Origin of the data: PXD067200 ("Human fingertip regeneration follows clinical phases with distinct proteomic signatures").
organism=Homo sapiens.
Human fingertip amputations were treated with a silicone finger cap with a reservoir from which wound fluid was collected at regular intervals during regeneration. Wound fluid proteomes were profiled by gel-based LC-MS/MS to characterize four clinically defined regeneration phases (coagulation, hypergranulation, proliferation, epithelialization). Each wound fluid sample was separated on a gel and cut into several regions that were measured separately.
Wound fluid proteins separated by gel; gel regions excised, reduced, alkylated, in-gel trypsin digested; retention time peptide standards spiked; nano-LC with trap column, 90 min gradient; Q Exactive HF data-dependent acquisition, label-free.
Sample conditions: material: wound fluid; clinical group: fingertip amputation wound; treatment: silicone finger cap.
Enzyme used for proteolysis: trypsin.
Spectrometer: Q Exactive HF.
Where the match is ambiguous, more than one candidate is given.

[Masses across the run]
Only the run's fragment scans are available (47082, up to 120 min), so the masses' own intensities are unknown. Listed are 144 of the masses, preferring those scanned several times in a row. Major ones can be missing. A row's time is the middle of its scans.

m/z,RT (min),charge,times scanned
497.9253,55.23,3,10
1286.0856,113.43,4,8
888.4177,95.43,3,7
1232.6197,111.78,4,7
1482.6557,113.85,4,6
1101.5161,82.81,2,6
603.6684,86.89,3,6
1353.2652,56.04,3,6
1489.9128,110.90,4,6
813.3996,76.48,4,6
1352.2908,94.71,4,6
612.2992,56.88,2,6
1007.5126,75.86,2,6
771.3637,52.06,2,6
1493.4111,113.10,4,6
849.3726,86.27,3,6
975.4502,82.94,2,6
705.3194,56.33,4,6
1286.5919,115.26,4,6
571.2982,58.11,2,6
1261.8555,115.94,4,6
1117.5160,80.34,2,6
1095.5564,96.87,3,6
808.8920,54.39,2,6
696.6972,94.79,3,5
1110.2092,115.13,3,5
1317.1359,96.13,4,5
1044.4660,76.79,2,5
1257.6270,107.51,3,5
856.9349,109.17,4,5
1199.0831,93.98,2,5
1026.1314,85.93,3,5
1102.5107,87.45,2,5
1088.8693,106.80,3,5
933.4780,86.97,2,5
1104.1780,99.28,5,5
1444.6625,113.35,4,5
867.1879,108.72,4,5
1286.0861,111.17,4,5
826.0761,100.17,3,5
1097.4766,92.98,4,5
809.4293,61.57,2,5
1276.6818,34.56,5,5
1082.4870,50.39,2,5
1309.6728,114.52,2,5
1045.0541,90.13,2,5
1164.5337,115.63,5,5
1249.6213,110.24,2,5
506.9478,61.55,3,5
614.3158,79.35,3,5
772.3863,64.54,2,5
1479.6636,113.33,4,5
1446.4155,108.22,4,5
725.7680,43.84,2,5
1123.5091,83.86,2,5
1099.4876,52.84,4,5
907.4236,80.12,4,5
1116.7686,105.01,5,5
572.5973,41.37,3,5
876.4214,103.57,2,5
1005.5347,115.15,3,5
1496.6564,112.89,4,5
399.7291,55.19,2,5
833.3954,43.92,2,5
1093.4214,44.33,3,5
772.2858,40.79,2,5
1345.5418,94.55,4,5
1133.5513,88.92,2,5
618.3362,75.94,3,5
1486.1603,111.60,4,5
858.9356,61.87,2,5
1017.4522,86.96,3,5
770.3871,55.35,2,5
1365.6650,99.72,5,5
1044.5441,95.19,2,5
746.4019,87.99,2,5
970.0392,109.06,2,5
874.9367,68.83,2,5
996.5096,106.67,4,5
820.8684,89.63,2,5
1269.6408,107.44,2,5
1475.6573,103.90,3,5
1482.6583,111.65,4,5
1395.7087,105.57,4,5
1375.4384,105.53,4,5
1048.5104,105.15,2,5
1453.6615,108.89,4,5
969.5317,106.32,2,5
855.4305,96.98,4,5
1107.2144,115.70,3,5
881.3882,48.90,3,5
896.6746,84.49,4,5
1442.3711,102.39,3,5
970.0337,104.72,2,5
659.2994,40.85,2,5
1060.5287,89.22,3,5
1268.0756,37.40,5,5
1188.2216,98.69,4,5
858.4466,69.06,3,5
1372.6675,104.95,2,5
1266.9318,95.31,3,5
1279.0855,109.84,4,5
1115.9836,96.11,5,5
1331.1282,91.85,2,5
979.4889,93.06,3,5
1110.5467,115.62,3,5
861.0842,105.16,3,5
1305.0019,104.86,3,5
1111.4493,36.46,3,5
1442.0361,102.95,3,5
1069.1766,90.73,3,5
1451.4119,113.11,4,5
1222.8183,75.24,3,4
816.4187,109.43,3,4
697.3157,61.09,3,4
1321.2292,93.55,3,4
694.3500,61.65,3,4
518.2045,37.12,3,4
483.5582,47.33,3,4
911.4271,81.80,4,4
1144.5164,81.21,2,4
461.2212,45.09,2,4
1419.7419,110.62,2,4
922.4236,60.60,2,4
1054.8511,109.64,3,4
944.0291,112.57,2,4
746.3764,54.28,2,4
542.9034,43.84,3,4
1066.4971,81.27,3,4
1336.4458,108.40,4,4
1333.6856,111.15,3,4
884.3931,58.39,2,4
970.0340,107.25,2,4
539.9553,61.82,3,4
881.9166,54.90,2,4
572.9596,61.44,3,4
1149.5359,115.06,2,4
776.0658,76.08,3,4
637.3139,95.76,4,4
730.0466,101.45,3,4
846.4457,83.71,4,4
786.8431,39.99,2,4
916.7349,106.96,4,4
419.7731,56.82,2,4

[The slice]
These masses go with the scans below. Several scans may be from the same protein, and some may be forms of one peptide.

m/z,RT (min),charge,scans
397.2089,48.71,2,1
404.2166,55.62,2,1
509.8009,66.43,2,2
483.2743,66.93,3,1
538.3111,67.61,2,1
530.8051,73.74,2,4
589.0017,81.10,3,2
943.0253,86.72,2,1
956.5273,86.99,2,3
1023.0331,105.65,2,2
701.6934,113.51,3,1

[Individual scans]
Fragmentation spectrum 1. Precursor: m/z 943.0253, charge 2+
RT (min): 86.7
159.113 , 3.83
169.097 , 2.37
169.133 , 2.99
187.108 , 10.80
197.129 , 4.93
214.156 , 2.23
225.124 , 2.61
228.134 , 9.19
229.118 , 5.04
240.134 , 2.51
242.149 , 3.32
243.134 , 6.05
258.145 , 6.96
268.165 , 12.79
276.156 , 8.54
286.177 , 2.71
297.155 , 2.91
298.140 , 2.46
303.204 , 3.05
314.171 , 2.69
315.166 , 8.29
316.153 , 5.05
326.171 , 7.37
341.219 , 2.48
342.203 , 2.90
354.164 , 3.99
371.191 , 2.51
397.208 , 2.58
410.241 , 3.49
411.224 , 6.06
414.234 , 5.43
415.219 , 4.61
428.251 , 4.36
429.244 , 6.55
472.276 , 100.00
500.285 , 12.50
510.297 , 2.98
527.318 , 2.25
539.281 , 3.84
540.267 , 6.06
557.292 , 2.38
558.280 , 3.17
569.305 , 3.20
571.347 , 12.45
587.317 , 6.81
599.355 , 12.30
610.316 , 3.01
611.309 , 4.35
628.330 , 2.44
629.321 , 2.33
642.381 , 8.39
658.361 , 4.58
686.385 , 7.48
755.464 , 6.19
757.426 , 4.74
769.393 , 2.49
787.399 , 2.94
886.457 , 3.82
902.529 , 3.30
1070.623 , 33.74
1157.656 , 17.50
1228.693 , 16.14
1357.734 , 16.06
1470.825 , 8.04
Annotated peaks: y4 at 472.276, y10 at 1070.623, y11 at 1157.656, y12 at 1228.693, y13 at 1357.734, b3-H2O at 268.165, int. PAFLA at 500.285, y5 at 571.347, int. PAFLAV at 599.355, b2 at 187.108, int. VQ at 228.134, y2 at 276.156, y6 at 642.381, int. SVQ at 315.166, y14 at 1470.825, int. PVE at 326.171, y2-H2O at 258.145, y7 at 755.464, int. LE at 243.134, b4 at 414.234, int. VE at 229.118, int. VP at 197.129, int. SVQL at 428.251, a2 at 159.113, int. QL at 242.149, y8 at 902.529, int. VP-CO at 169.133, b5-NH3 at 510.297, int. SVQ-H2O at 297.155, b3 at 286.177, int. LEA at 314.171, int. LE-H2O at 225.124, b4-NH3 at 397.208, int. QLE at 371.191, int. VQL at 341.219, b2-H2O at 169.097, b5 at 527.318, int. QL-CO at 214.156
Potential peptides:
1) VSVQLEASPAFLAVPVEK with an M+1 precursor (90%)
Protein: Alpha-2-macroglobulin (A2M, P01023)

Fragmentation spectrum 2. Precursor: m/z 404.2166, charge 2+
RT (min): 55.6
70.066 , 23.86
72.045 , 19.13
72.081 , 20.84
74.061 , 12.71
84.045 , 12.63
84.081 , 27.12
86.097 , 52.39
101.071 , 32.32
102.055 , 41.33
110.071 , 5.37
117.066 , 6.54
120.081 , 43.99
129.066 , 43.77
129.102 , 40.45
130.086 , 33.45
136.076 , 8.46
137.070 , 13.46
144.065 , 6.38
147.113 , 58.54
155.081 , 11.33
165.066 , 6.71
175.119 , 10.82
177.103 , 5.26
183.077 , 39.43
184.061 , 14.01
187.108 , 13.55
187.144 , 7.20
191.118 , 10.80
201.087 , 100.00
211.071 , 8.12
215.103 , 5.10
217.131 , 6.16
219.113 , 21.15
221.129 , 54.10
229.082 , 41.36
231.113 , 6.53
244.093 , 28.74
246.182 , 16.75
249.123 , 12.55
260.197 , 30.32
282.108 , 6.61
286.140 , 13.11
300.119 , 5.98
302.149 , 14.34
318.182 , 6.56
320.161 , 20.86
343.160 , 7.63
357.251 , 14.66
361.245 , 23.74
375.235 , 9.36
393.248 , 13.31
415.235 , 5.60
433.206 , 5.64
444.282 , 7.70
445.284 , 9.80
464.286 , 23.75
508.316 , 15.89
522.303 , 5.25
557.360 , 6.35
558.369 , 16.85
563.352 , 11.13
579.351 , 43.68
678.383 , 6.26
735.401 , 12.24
Annotated peaks: a2 at 201.087, y1 at 147.113, imm. L/I at 86.097, imm. F at 120.081, y5 at 579.351, b2 at 229.082, imm. E at 102.055, y1-H2O at 129.102, y1-NH3 at 130.086, y2 at 260.197, imm. K-NH3 at 84.081, y3 at 361.245, int. AFT at 320.161, a1 at 72.045, y4 at 508.316, int. AFT-H2O at 302.149, imm. T at 74.061, imm. E-H2O at 84.045, b2-H2O at 211.071, b3-H2O at 282.108, b3 at 300.119
Potential peptides:
1) (ac)-GEAFTLK (75%)
2) another sequence or form (25%)
Protein: Alpha-2-macroglobulin (A2M, P01023), if the peptide is right

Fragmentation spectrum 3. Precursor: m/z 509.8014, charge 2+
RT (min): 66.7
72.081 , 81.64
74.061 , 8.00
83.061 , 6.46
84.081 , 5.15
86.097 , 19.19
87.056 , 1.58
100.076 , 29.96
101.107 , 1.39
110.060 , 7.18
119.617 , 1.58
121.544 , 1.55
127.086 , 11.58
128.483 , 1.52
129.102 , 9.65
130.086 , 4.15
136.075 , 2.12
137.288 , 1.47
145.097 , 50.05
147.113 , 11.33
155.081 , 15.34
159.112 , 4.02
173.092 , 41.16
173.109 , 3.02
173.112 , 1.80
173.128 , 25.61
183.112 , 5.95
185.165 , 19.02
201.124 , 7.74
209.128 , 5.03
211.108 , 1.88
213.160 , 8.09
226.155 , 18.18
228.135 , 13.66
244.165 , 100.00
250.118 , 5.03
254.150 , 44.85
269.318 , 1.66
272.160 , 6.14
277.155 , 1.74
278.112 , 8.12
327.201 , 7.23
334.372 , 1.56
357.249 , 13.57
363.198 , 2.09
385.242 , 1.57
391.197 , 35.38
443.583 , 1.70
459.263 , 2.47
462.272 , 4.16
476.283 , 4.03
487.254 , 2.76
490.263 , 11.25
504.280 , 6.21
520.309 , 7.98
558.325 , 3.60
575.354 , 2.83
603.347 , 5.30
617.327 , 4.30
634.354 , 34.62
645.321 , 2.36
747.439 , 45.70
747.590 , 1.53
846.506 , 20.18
Annotated peaks: y2 at 244.165, imm. V at 72.081, a2 at 145.097, y6 at 747.439, b3-H2O at 254.150, b2 at 173.092, int. LNY at 391.197, y5 at 634.354, int. TV-CO at 173.128, y7 at 846.506, imm. L/I at 86.097, int. VL-CO at 185.165, y2-H2O at 226.155, b2-H2O at 155.081, int. LN at 228.135, y3 at 357.249, y1 at 147.113, int. VLNY at 490.263, y1-H2O at 129.102, int. NY at 278.112, int. VL at 213.160, imm. T at 74.061, y4 at 520.309, int. TV at 201.124, int. VLN at 327.201, int. LNYL at 504.280, b3 at 272.160, int. TV-H2O at 183.112, imm. K-NH3 at 84.081, int. NY-CO at 250.118, y5-NH3 at 617.327, y1-NH3 at 130.086, b6-NH3 at 645.321, imm. Y at 136.075, int. YL at 277.155, imm. N at 87.056, b4 at 385.242, imm. K at 101.107
Potential peptides:
1) ATVLNYLPK (99%)
Protein: Alpha-2-macroglobulin (A2M, P01023) (or a close relative)

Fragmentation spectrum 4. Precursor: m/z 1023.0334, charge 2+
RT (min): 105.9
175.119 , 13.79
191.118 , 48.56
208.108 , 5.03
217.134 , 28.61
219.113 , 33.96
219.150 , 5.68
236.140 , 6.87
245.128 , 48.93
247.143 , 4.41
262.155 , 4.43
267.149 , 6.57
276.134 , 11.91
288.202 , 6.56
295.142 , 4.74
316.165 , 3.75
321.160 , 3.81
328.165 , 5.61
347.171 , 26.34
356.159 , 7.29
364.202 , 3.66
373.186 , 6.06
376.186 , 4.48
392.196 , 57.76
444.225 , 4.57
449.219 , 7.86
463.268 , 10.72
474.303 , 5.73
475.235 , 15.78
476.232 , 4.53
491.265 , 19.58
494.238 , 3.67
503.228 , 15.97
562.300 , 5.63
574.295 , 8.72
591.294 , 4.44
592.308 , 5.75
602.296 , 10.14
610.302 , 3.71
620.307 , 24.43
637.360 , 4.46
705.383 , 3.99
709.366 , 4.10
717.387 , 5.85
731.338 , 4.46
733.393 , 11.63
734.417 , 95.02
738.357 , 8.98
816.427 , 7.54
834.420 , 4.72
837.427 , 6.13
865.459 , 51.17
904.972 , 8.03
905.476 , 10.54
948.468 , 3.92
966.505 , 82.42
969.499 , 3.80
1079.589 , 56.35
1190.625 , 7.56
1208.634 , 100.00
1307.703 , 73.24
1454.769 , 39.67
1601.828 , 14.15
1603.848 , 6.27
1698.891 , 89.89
Annotated peaks: y10 at 1208.634, y6 at 734.417, y14 at 1698.891, y8 at 966.505, y11 at 1307.703, int. PFF at 392.196, y9 at 1079.589, y7 at 865.459, int. PF at 245.128, a2 at 191.118, y12 at 1454.769, b2 at 219.113, int. PF-CO at 217.134, b3 at 347.171, int. PFFVE at 620.307, int. PFFV at 491.265, y13 at 1601.828, y1 at 175.119, int. FQ at 276.134, int. PFFVEL at 733.393, y15-H2O^2+ M+1 at 905.476, b6 at 738.357, y15-H2O^2+ at 904.972, y10-H2O at 1190.625, int. FF-CO at 267.149, y2 at 288.202, b7 at 837.427, int. FQP at 373.186, y6-NH3 at 717.387, y4 at 474.303, int. FV-CO at 219.150, int. FF at 295.142, b4 at 444.225, int. FVE at 376.186, y5 at 637.360, b5 at 591.294, int. FV at 247.143, b8-H2O at 948.468
Potential peptides:
1) AFQPFFVELTMPYSVIR (99%)
Protein: Alpha-2-macroglobulin (A2M, P01023) (or a close relative)

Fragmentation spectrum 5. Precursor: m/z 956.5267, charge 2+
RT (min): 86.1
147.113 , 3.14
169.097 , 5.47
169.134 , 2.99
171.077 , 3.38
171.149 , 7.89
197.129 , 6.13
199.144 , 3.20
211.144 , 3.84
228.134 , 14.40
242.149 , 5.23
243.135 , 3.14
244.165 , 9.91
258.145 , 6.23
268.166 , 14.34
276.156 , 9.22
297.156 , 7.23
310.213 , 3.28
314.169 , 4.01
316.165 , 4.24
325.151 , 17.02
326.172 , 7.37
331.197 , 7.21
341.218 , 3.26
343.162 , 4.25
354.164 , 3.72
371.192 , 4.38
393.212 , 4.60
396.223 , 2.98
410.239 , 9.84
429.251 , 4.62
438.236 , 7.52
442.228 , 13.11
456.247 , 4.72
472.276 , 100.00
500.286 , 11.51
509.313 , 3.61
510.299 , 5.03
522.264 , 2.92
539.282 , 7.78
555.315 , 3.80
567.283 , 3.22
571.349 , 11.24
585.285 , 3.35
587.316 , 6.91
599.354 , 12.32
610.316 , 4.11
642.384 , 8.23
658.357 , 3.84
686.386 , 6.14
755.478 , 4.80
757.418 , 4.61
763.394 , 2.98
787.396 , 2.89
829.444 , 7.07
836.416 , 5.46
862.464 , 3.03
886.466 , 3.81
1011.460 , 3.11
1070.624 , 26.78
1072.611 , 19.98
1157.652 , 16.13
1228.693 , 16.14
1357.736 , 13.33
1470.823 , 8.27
Annotated peaks: y4 at 472.276, y10 at 1070.624, y12 at 1228.693, y11 at 1157.652, int. VQ at 228.134, int. AVP at 268.166, y13 at 1357.736, b4 at 442.228, int. PAFLAV at 599.354, int. PAFLA at 500.286, y5 at 571.349, y2 at 276.156, y14 at 1470.823, y6 at 642.384, int. PVE at 326.172, y2-H2O at 258.145, int. VP at 197.129, int. PA at 169.097, int. QL at 242.149, int. PAFL at 429.251, int. QLE at 371.192, int. PAF at 316.165, b3 at 314.169, b5 at 555.315, int. VQL at 341.218, int. LE at 243.135, y1 at 147.113, int. VP-CO at 169.134
Potential peptides:
1) (fo)-VSVQLEASPAFLAVPVEK (50%)
2) VS(fo)VQLEASPAFLAVPVEK (30%)
3) another sequence or form (20%)
Too few site-determining ions to place the modification firmly.
Protein: Alpha-2-macroglobulin (A2M, P01023), if the peptide is right

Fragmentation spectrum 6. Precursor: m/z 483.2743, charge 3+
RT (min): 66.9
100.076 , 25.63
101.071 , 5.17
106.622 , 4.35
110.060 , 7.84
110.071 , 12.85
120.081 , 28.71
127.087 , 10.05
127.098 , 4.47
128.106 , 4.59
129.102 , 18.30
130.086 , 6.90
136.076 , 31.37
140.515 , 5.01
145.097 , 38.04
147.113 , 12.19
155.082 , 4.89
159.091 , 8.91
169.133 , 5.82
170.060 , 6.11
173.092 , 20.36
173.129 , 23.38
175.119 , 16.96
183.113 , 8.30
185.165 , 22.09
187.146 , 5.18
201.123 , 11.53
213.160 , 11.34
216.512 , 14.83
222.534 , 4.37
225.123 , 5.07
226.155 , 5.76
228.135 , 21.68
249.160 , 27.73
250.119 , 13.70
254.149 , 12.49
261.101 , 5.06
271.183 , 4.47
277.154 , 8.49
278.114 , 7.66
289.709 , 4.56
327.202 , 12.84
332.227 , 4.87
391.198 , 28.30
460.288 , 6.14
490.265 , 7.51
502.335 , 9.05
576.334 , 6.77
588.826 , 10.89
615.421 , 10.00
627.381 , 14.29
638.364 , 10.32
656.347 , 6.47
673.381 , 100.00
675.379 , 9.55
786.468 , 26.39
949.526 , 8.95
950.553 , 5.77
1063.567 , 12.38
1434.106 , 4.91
Compared with scan 3, the neutral mass is about 429.21 Da heavier. Recurring here: scan 3's b2. Moved by the same mass: scan 3's y1 to 576.334 (y4 here), y2 to 673.381 (y5 here), y3 to 786.468 (y6 here), y4 to 949.526 (y7 here), y5 to 1063.567 (y8 here).
Annotated peaks: y5 at 673.381, a2 at 145.097, imm. Y at 136.076, int. LNY at 391.198, y6 at 786.468, b2 at 173.092, y1 at 175.119, int. VLN at 327.202, b3-H2O at 254.149, y8 at 1063.567, y9^2+ at 588.826, y10^2+ at 638.364, y7 at 949.526, int. VLNY at 490.265, y4 at 576.334, y5-NH3 at 656.347, b2-H2O at 155.082
Potential peptides:
1) ATVLNYLPKC(cam)IR (99%)
Protein: Alpha-2-macroglobulin (A2M, P01023) (or a close relative)

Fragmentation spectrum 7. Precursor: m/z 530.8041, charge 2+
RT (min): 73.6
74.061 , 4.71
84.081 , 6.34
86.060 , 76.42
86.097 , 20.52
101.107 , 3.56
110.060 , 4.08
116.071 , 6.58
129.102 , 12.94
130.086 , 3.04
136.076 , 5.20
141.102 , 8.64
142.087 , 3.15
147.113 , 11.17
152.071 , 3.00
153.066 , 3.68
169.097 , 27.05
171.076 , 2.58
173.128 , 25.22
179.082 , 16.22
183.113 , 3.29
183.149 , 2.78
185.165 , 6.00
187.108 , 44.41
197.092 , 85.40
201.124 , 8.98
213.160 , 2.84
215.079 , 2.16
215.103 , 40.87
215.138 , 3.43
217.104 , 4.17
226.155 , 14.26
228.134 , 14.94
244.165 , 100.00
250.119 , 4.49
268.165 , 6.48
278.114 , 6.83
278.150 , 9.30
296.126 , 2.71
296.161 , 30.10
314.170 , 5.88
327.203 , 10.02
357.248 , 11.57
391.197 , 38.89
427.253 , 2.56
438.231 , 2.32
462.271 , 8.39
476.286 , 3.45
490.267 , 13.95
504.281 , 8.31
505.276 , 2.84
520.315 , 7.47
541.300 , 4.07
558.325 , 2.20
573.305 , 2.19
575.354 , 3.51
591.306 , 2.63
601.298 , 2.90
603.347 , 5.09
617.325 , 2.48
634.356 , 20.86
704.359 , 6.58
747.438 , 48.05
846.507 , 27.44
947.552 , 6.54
Compared with scan 3, this peptide measures about 42.01 Da heavier. Shared peaks include that scan's y1, y2, y3, y4, y5, y6 and y7. Shifted by that mass: that scan's b2 to 215.103, b3 to 314.170, b4 to 427.253.
Annotated peaks: y2 at 244.165, b2-H2O at 197.092, a1 at 86.060, y6 at 747.438, a2 at 187.108, b2 at 215.103, int. LNY at 391.197, b3-H2O at 296.161, y7 at 846.507, int. TV-CO at 173.128, y5 at 634.356, imm. L/I at 86.097, int. LN at 228.134, y2-H2O at 226.155, int. VLNY at 490.267, y1-H2O at 129.102, y3 at 357.248, y1 at 147.113, int. VLN at 327.203, int. TV at 201.124, int. LNYL at 504.281, y4 at 520.315, int. NY at 278.114, b6 at 704.359, y8 at 947.552, imm. K-NH3 at 84.081, int. VL-CO at 185.165, b3 at 314.170, imm. Y at 136.076, imm. T at 74.061, int. NY-CO at 250.119, b5 at 541.300, imm. K at 101.107, int. TV-H2O at 183.113, y1-NH3 at 130.086, int. VL at 213.160, b4 at 427.253, y5-NH3 at 617.325
Potential peptides:
1) (ac)-ATVLNYLPK (90%)
Protein: Alpha-2-macroglobulin (A2M, P01023) (or a close relative)

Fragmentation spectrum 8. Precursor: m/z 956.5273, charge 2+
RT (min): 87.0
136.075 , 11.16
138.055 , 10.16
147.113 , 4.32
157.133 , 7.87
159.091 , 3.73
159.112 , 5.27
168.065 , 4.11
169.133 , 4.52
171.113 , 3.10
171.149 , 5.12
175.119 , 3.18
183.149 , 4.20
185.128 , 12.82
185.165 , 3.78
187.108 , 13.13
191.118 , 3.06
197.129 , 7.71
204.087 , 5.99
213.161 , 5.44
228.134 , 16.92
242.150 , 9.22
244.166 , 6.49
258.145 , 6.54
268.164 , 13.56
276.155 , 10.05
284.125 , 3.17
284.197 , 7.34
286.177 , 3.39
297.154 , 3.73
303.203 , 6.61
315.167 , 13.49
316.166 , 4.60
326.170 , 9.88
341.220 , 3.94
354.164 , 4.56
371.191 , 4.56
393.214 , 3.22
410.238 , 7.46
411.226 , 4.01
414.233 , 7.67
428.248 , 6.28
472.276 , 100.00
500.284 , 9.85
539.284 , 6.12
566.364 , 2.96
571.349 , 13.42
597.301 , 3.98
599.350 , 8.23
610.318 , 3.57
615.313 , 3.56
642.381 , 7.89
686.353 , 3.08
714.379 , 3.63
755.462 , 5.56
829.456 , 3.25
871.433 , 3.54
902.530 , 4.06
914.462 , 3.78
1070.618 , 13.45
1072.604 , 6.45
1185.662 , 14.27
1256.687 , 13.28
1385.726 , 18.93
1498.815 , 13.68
Annotated peaks: y4 at 472.276, y13 at 1385.726, int. VQ at 228.134, y11 at 1185.662, y14 at 1498.815, b3-H2O at 268.164, int. SVQ at 315.167, y10 at 1070.618, y5 at 571.349, y12 at 1256.687, b2 at 187.108, int. LA at 185.128, y2 at 276.155, int. PVE at 326.170, int. PAFLA at 500.284, int. QL at 242.150, int. PAFLAV at 599.350, y6 at 642.381, int. LA-CO at 157.133, int. VP at 197.129, b4 at 414.233, int. LAV at 284.197, y2-H2O at 258.145, int. SVQL at 428.248, y7 at 755.462, a2 at 159.112, int. PAF at 316.166, int. QLE at 371.191, int. VP-CO at 169.133, y1 at 147.113, y8 at 902.530, int. VQL at 341.220, int. SVQ-H2O at 297.154, b3 at 286.177, int. AS(fo)P at 284.125, int. AV at 171.113
Potential peptides:
1) VSVQLEAS(fo)PAFLAVPVEK (90%)
Protein: Alpha-2-macroglobulin (A2M, P01023)

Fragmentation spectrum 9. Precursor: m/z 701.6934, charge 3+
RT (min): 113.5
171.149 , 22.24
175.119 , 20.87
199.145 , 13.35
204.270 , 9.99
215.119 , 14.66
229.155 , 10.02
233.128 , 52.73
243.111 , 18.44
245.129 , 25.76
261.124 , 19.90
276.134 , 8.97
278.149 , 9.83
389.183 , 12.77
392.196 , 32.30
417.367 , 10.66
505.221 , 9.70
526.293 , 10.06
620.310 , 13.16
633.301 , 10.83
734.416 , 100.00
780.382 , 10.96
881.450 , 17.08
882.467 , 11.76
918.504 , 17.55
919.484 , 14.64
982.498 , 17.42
Annotated peaks: y6 at 734.416, a2 at 233.128, int. PFF at 392.196, int. PF at 245.129, y1 at 175.119, b2 at 261.124, b2-H2O at 243.111, y8-CH4SO at 918.504, y8 at 982.498, y7 at 881.450, int. PFFVE at 620.310, b3 at 389.183, b6 at 780.382, b5 at 633.301, int. FQ at 276.134
Potential peptides:
1) (ac)-AFQPFFVELTM(ox)PYSVIR (85%)
2) another sequence or form (15%)
Protein: Alpha-2-macroglobulin (A2M, P01023) (or a close relative)

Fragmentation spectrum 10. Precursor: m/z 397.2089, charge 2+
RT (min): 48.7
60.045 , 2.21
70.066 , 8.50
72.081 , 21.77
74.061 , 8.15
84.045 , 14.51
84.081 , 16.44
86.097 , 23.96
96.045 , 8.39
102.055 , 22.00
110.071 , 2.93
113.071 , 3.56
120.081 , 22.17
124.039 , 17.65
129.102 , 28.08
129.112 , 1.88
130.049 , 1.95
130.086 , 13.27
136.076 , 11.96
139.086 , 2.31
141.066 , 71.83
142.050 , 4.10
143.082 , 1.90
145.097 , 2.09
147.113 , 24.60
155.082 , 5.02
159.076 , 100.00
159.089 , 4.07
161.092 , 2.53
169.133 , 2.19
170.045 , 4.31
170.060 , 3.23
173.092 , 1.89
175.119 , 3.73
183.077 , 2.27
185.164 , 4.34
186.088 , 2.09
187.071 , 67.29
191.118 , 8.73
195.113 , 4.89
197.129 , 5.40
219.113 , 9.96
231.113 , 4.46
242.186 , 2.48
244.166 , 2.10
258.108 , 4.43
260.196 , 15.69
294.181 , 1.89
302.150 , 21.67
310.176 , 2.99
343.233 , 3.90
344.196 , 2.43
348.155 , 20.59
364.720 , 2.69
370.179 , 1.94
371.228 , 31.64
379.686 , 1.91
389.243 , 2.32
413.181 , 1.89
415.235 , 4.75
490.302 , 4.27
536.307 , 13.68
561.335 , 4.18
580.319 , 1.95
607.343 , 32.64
Annotated peaks: a2 at 159.076, b2 at 187.071, y5 at 607.343, y3-H2O at 371.228, y1-H2O at 129.102, y1 at 147.113, imm. L/I at 86.097, imm. F at 120.081, imm. E at 102.055, int. EAF at 348.155, imm. K-NH3 at 84.081, y2 at 260.196, imm. E-H2O at 84.045, y4 at 536.307, y1-NH3 at 130.086, int. AF at 219.113, int. AF-CO at 191.118, b3 at 258.108, y2-H2O at 242.186, y3 at 389.243
Potential peptides:
1) GEAFT(fo)LK (90%)
Protein: Alpha-2-macroglobulin (A2M, P01023)

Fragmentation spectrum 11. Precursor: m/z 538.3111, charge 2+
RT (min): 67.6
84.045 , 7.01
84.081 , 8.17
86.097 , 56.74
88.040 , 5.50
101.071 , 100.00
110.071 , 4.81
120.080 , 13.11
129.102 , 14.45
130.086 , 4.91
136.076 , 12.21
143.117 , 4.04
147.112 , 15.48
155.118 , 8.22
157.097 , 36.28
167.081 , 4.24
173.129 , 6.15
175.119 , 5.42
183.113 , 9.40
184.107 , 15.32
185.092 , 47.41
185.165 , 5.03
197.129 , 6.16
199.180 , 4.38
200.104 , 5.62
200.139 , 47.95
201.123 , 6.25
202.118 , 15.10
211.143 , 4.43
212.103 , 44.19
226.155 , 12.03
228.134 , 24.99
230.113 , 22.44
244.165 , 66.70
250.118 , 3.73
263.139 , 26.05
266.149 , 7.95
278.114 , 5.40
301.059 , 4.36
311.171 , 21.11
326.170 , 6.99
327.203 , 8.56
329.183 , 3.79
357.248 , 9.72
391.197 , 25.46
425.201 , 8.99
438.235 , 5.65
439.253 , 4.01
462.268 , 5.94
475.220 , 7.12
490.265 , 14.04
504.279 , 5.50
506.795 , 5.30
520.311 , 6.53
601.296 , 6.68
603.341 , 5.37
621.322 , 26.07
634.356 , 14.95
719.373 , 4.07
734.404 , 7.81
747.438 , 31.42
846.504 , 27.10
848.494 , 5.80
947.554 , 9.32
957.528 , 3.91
Against scan 3, this peptide measures about 57.02 Da heavier. Recurring here: that scan's y1, y2, y3, y4, y5, y6 and y7. Moved by the same mass: scan 3's b2 to 230.113, b3 to 329.183.
Annotated peaks: a1 at 101.071, y2 at 244.165, imm. L/I at 86.097, int. LN-CO at 200.139, b2-H2O at 212.103, y6 at 747.438, y7 at 846.504, int. LNY at 391.197, int. LN at 228.134, b2 at 230.113, b3-H2O at 311.171, y1 at 147.112, a2 at 202.118, y5 at 634.356, y1-H2O at 129.102, int. VLNY at 490.265, imm. Y at 136.076, y2-H2O at 226.155, y3 at 357.248, int. TV-H2O at 183.113, y8 at 947.554, int. VLN at 327.203, imm. K-NH3 at 84.081, y4 at 520.311, int. TV at 201.123, int. TV-CO at 173.129, int. LNYL at 504.279, int. NY at 278.114, y1-NH3 at 130.086, int. LP at 211.143, b6 at 719.373, b3 at 329.183, int. NY-CO at 250.118
Potential peptides:
1) (cam)-ATVLNYLPK (85%)
2) another sequence or form (15%)
Protein: Alpha-2-macroglobulin (A2M, P01023) (or a close relative)

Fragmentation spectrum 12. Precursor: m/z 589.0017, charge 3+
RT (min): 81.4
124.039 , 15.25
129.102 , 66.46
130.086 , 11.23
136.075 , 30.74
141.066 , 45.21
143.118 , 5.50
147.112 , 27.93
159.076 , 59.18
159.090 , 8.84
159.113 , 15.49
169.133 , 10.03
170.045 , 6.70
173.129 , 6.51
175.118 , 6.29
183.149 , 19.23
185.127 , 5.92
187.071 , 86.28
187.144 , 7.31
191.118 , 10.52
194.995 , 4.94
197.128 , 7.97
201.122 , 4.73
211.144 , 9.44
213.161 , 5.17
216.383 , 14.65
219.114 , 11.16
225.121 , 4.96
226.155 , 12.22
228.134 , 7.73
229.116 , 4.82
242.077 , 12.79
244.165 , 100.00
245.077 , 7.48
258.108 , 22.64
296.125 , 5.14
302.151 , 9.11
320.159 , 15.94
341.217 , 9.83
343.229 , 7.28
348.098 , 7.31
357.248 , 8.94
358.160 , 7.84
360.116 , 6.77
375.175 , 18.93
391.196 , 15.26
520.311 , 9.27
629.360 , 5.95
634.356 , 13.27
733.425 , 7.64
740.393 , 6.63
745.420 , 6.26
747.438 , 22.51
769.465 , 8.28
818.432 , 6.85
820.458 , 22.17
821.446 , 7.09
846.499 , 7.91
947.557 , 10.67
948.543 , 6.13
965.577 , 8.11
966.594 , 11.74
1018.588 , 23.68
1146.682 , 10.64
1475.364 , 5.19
Compared with scan 11, the neutral mass is about 689.38 Da heavier. Shared peaks include that scan's y1, y2, y3, y4, y5, y6, y7 and y8.
Annotated peaks: y2 at 244.165, b2 at 187.071, y1-H2O at 129.102, a2 at 159.076, imm. Y at 136.075, y1 at 147.112, y9 at 1018.588, b3 at 258.108, y6 at 747.438, int. LP-CO at 183.149, int. AFT at 320.159, int. LNY at 391.196, y5 at 634.356, y2-H2O at 226.155, y1-NH3 at 130.086, int. AF at 219.114, y8 at 947.557, y10 at 1146.682, int. AF-CO at 191.118, int. LP at 211.144, y4 at 520.311, int. AFT-H2O at 302.151, y3 at 357.248, y7 at 846.499, int. LN at 228.134, b8 at 818.432, int. TV-CO at 173.129, int. VL at 213.161, int. TV at 201.122
Potential peptides:
1) GEAFTLKATVLNYLPK (99%)
Protein: Alpha-2-macroglobulin (A2M, P01023)

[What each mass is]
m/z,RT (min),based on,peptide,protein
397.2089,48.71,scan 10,GEAFT(fo)LK,A2M
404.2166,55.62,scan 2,(ac)-GEAFTLK (uncertain),"A2M, if the peptide is right"
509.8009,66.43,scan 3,ATVLNYLPK,A2M (or a close relative)
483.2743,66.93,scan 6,ATVLNYLPKC(cam)IR,A2M (or a close relative)
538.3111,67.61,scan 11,(cam)-ATVLNYLPK,A2M (or a close relative)
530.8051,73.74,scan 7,(ac)-ATVLNYLPK,A2M (or a close relative)
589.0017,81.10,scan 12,GEAFTLKATVLNYLPK,A2M
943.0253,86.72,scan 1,VSVQLEASPAFLAVPVEK with an M+1 precursor,A2M
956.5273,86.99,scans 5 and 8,VSVQLEAS(fo)PAFLAVPVEK,A2M
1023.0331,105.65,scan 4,AFQPFFVELTMPYSVIR,A2M (or a close relative)
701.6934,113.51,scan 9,(ac)-AFQPFFVELTM(ox)PYSVIR,A2M (or a close relative)

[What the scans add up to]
- Scans 1, 3, 4, 6, 7, 8, 9, 10, 11 and 12: 6 peptides of Alpha-2-macroglobulin (A2M, P01023). These scans cover residues 788-841 of its 1474 residues. 3 of the peptides could also come from a close relative. Scans 2 and 5 may belong here too.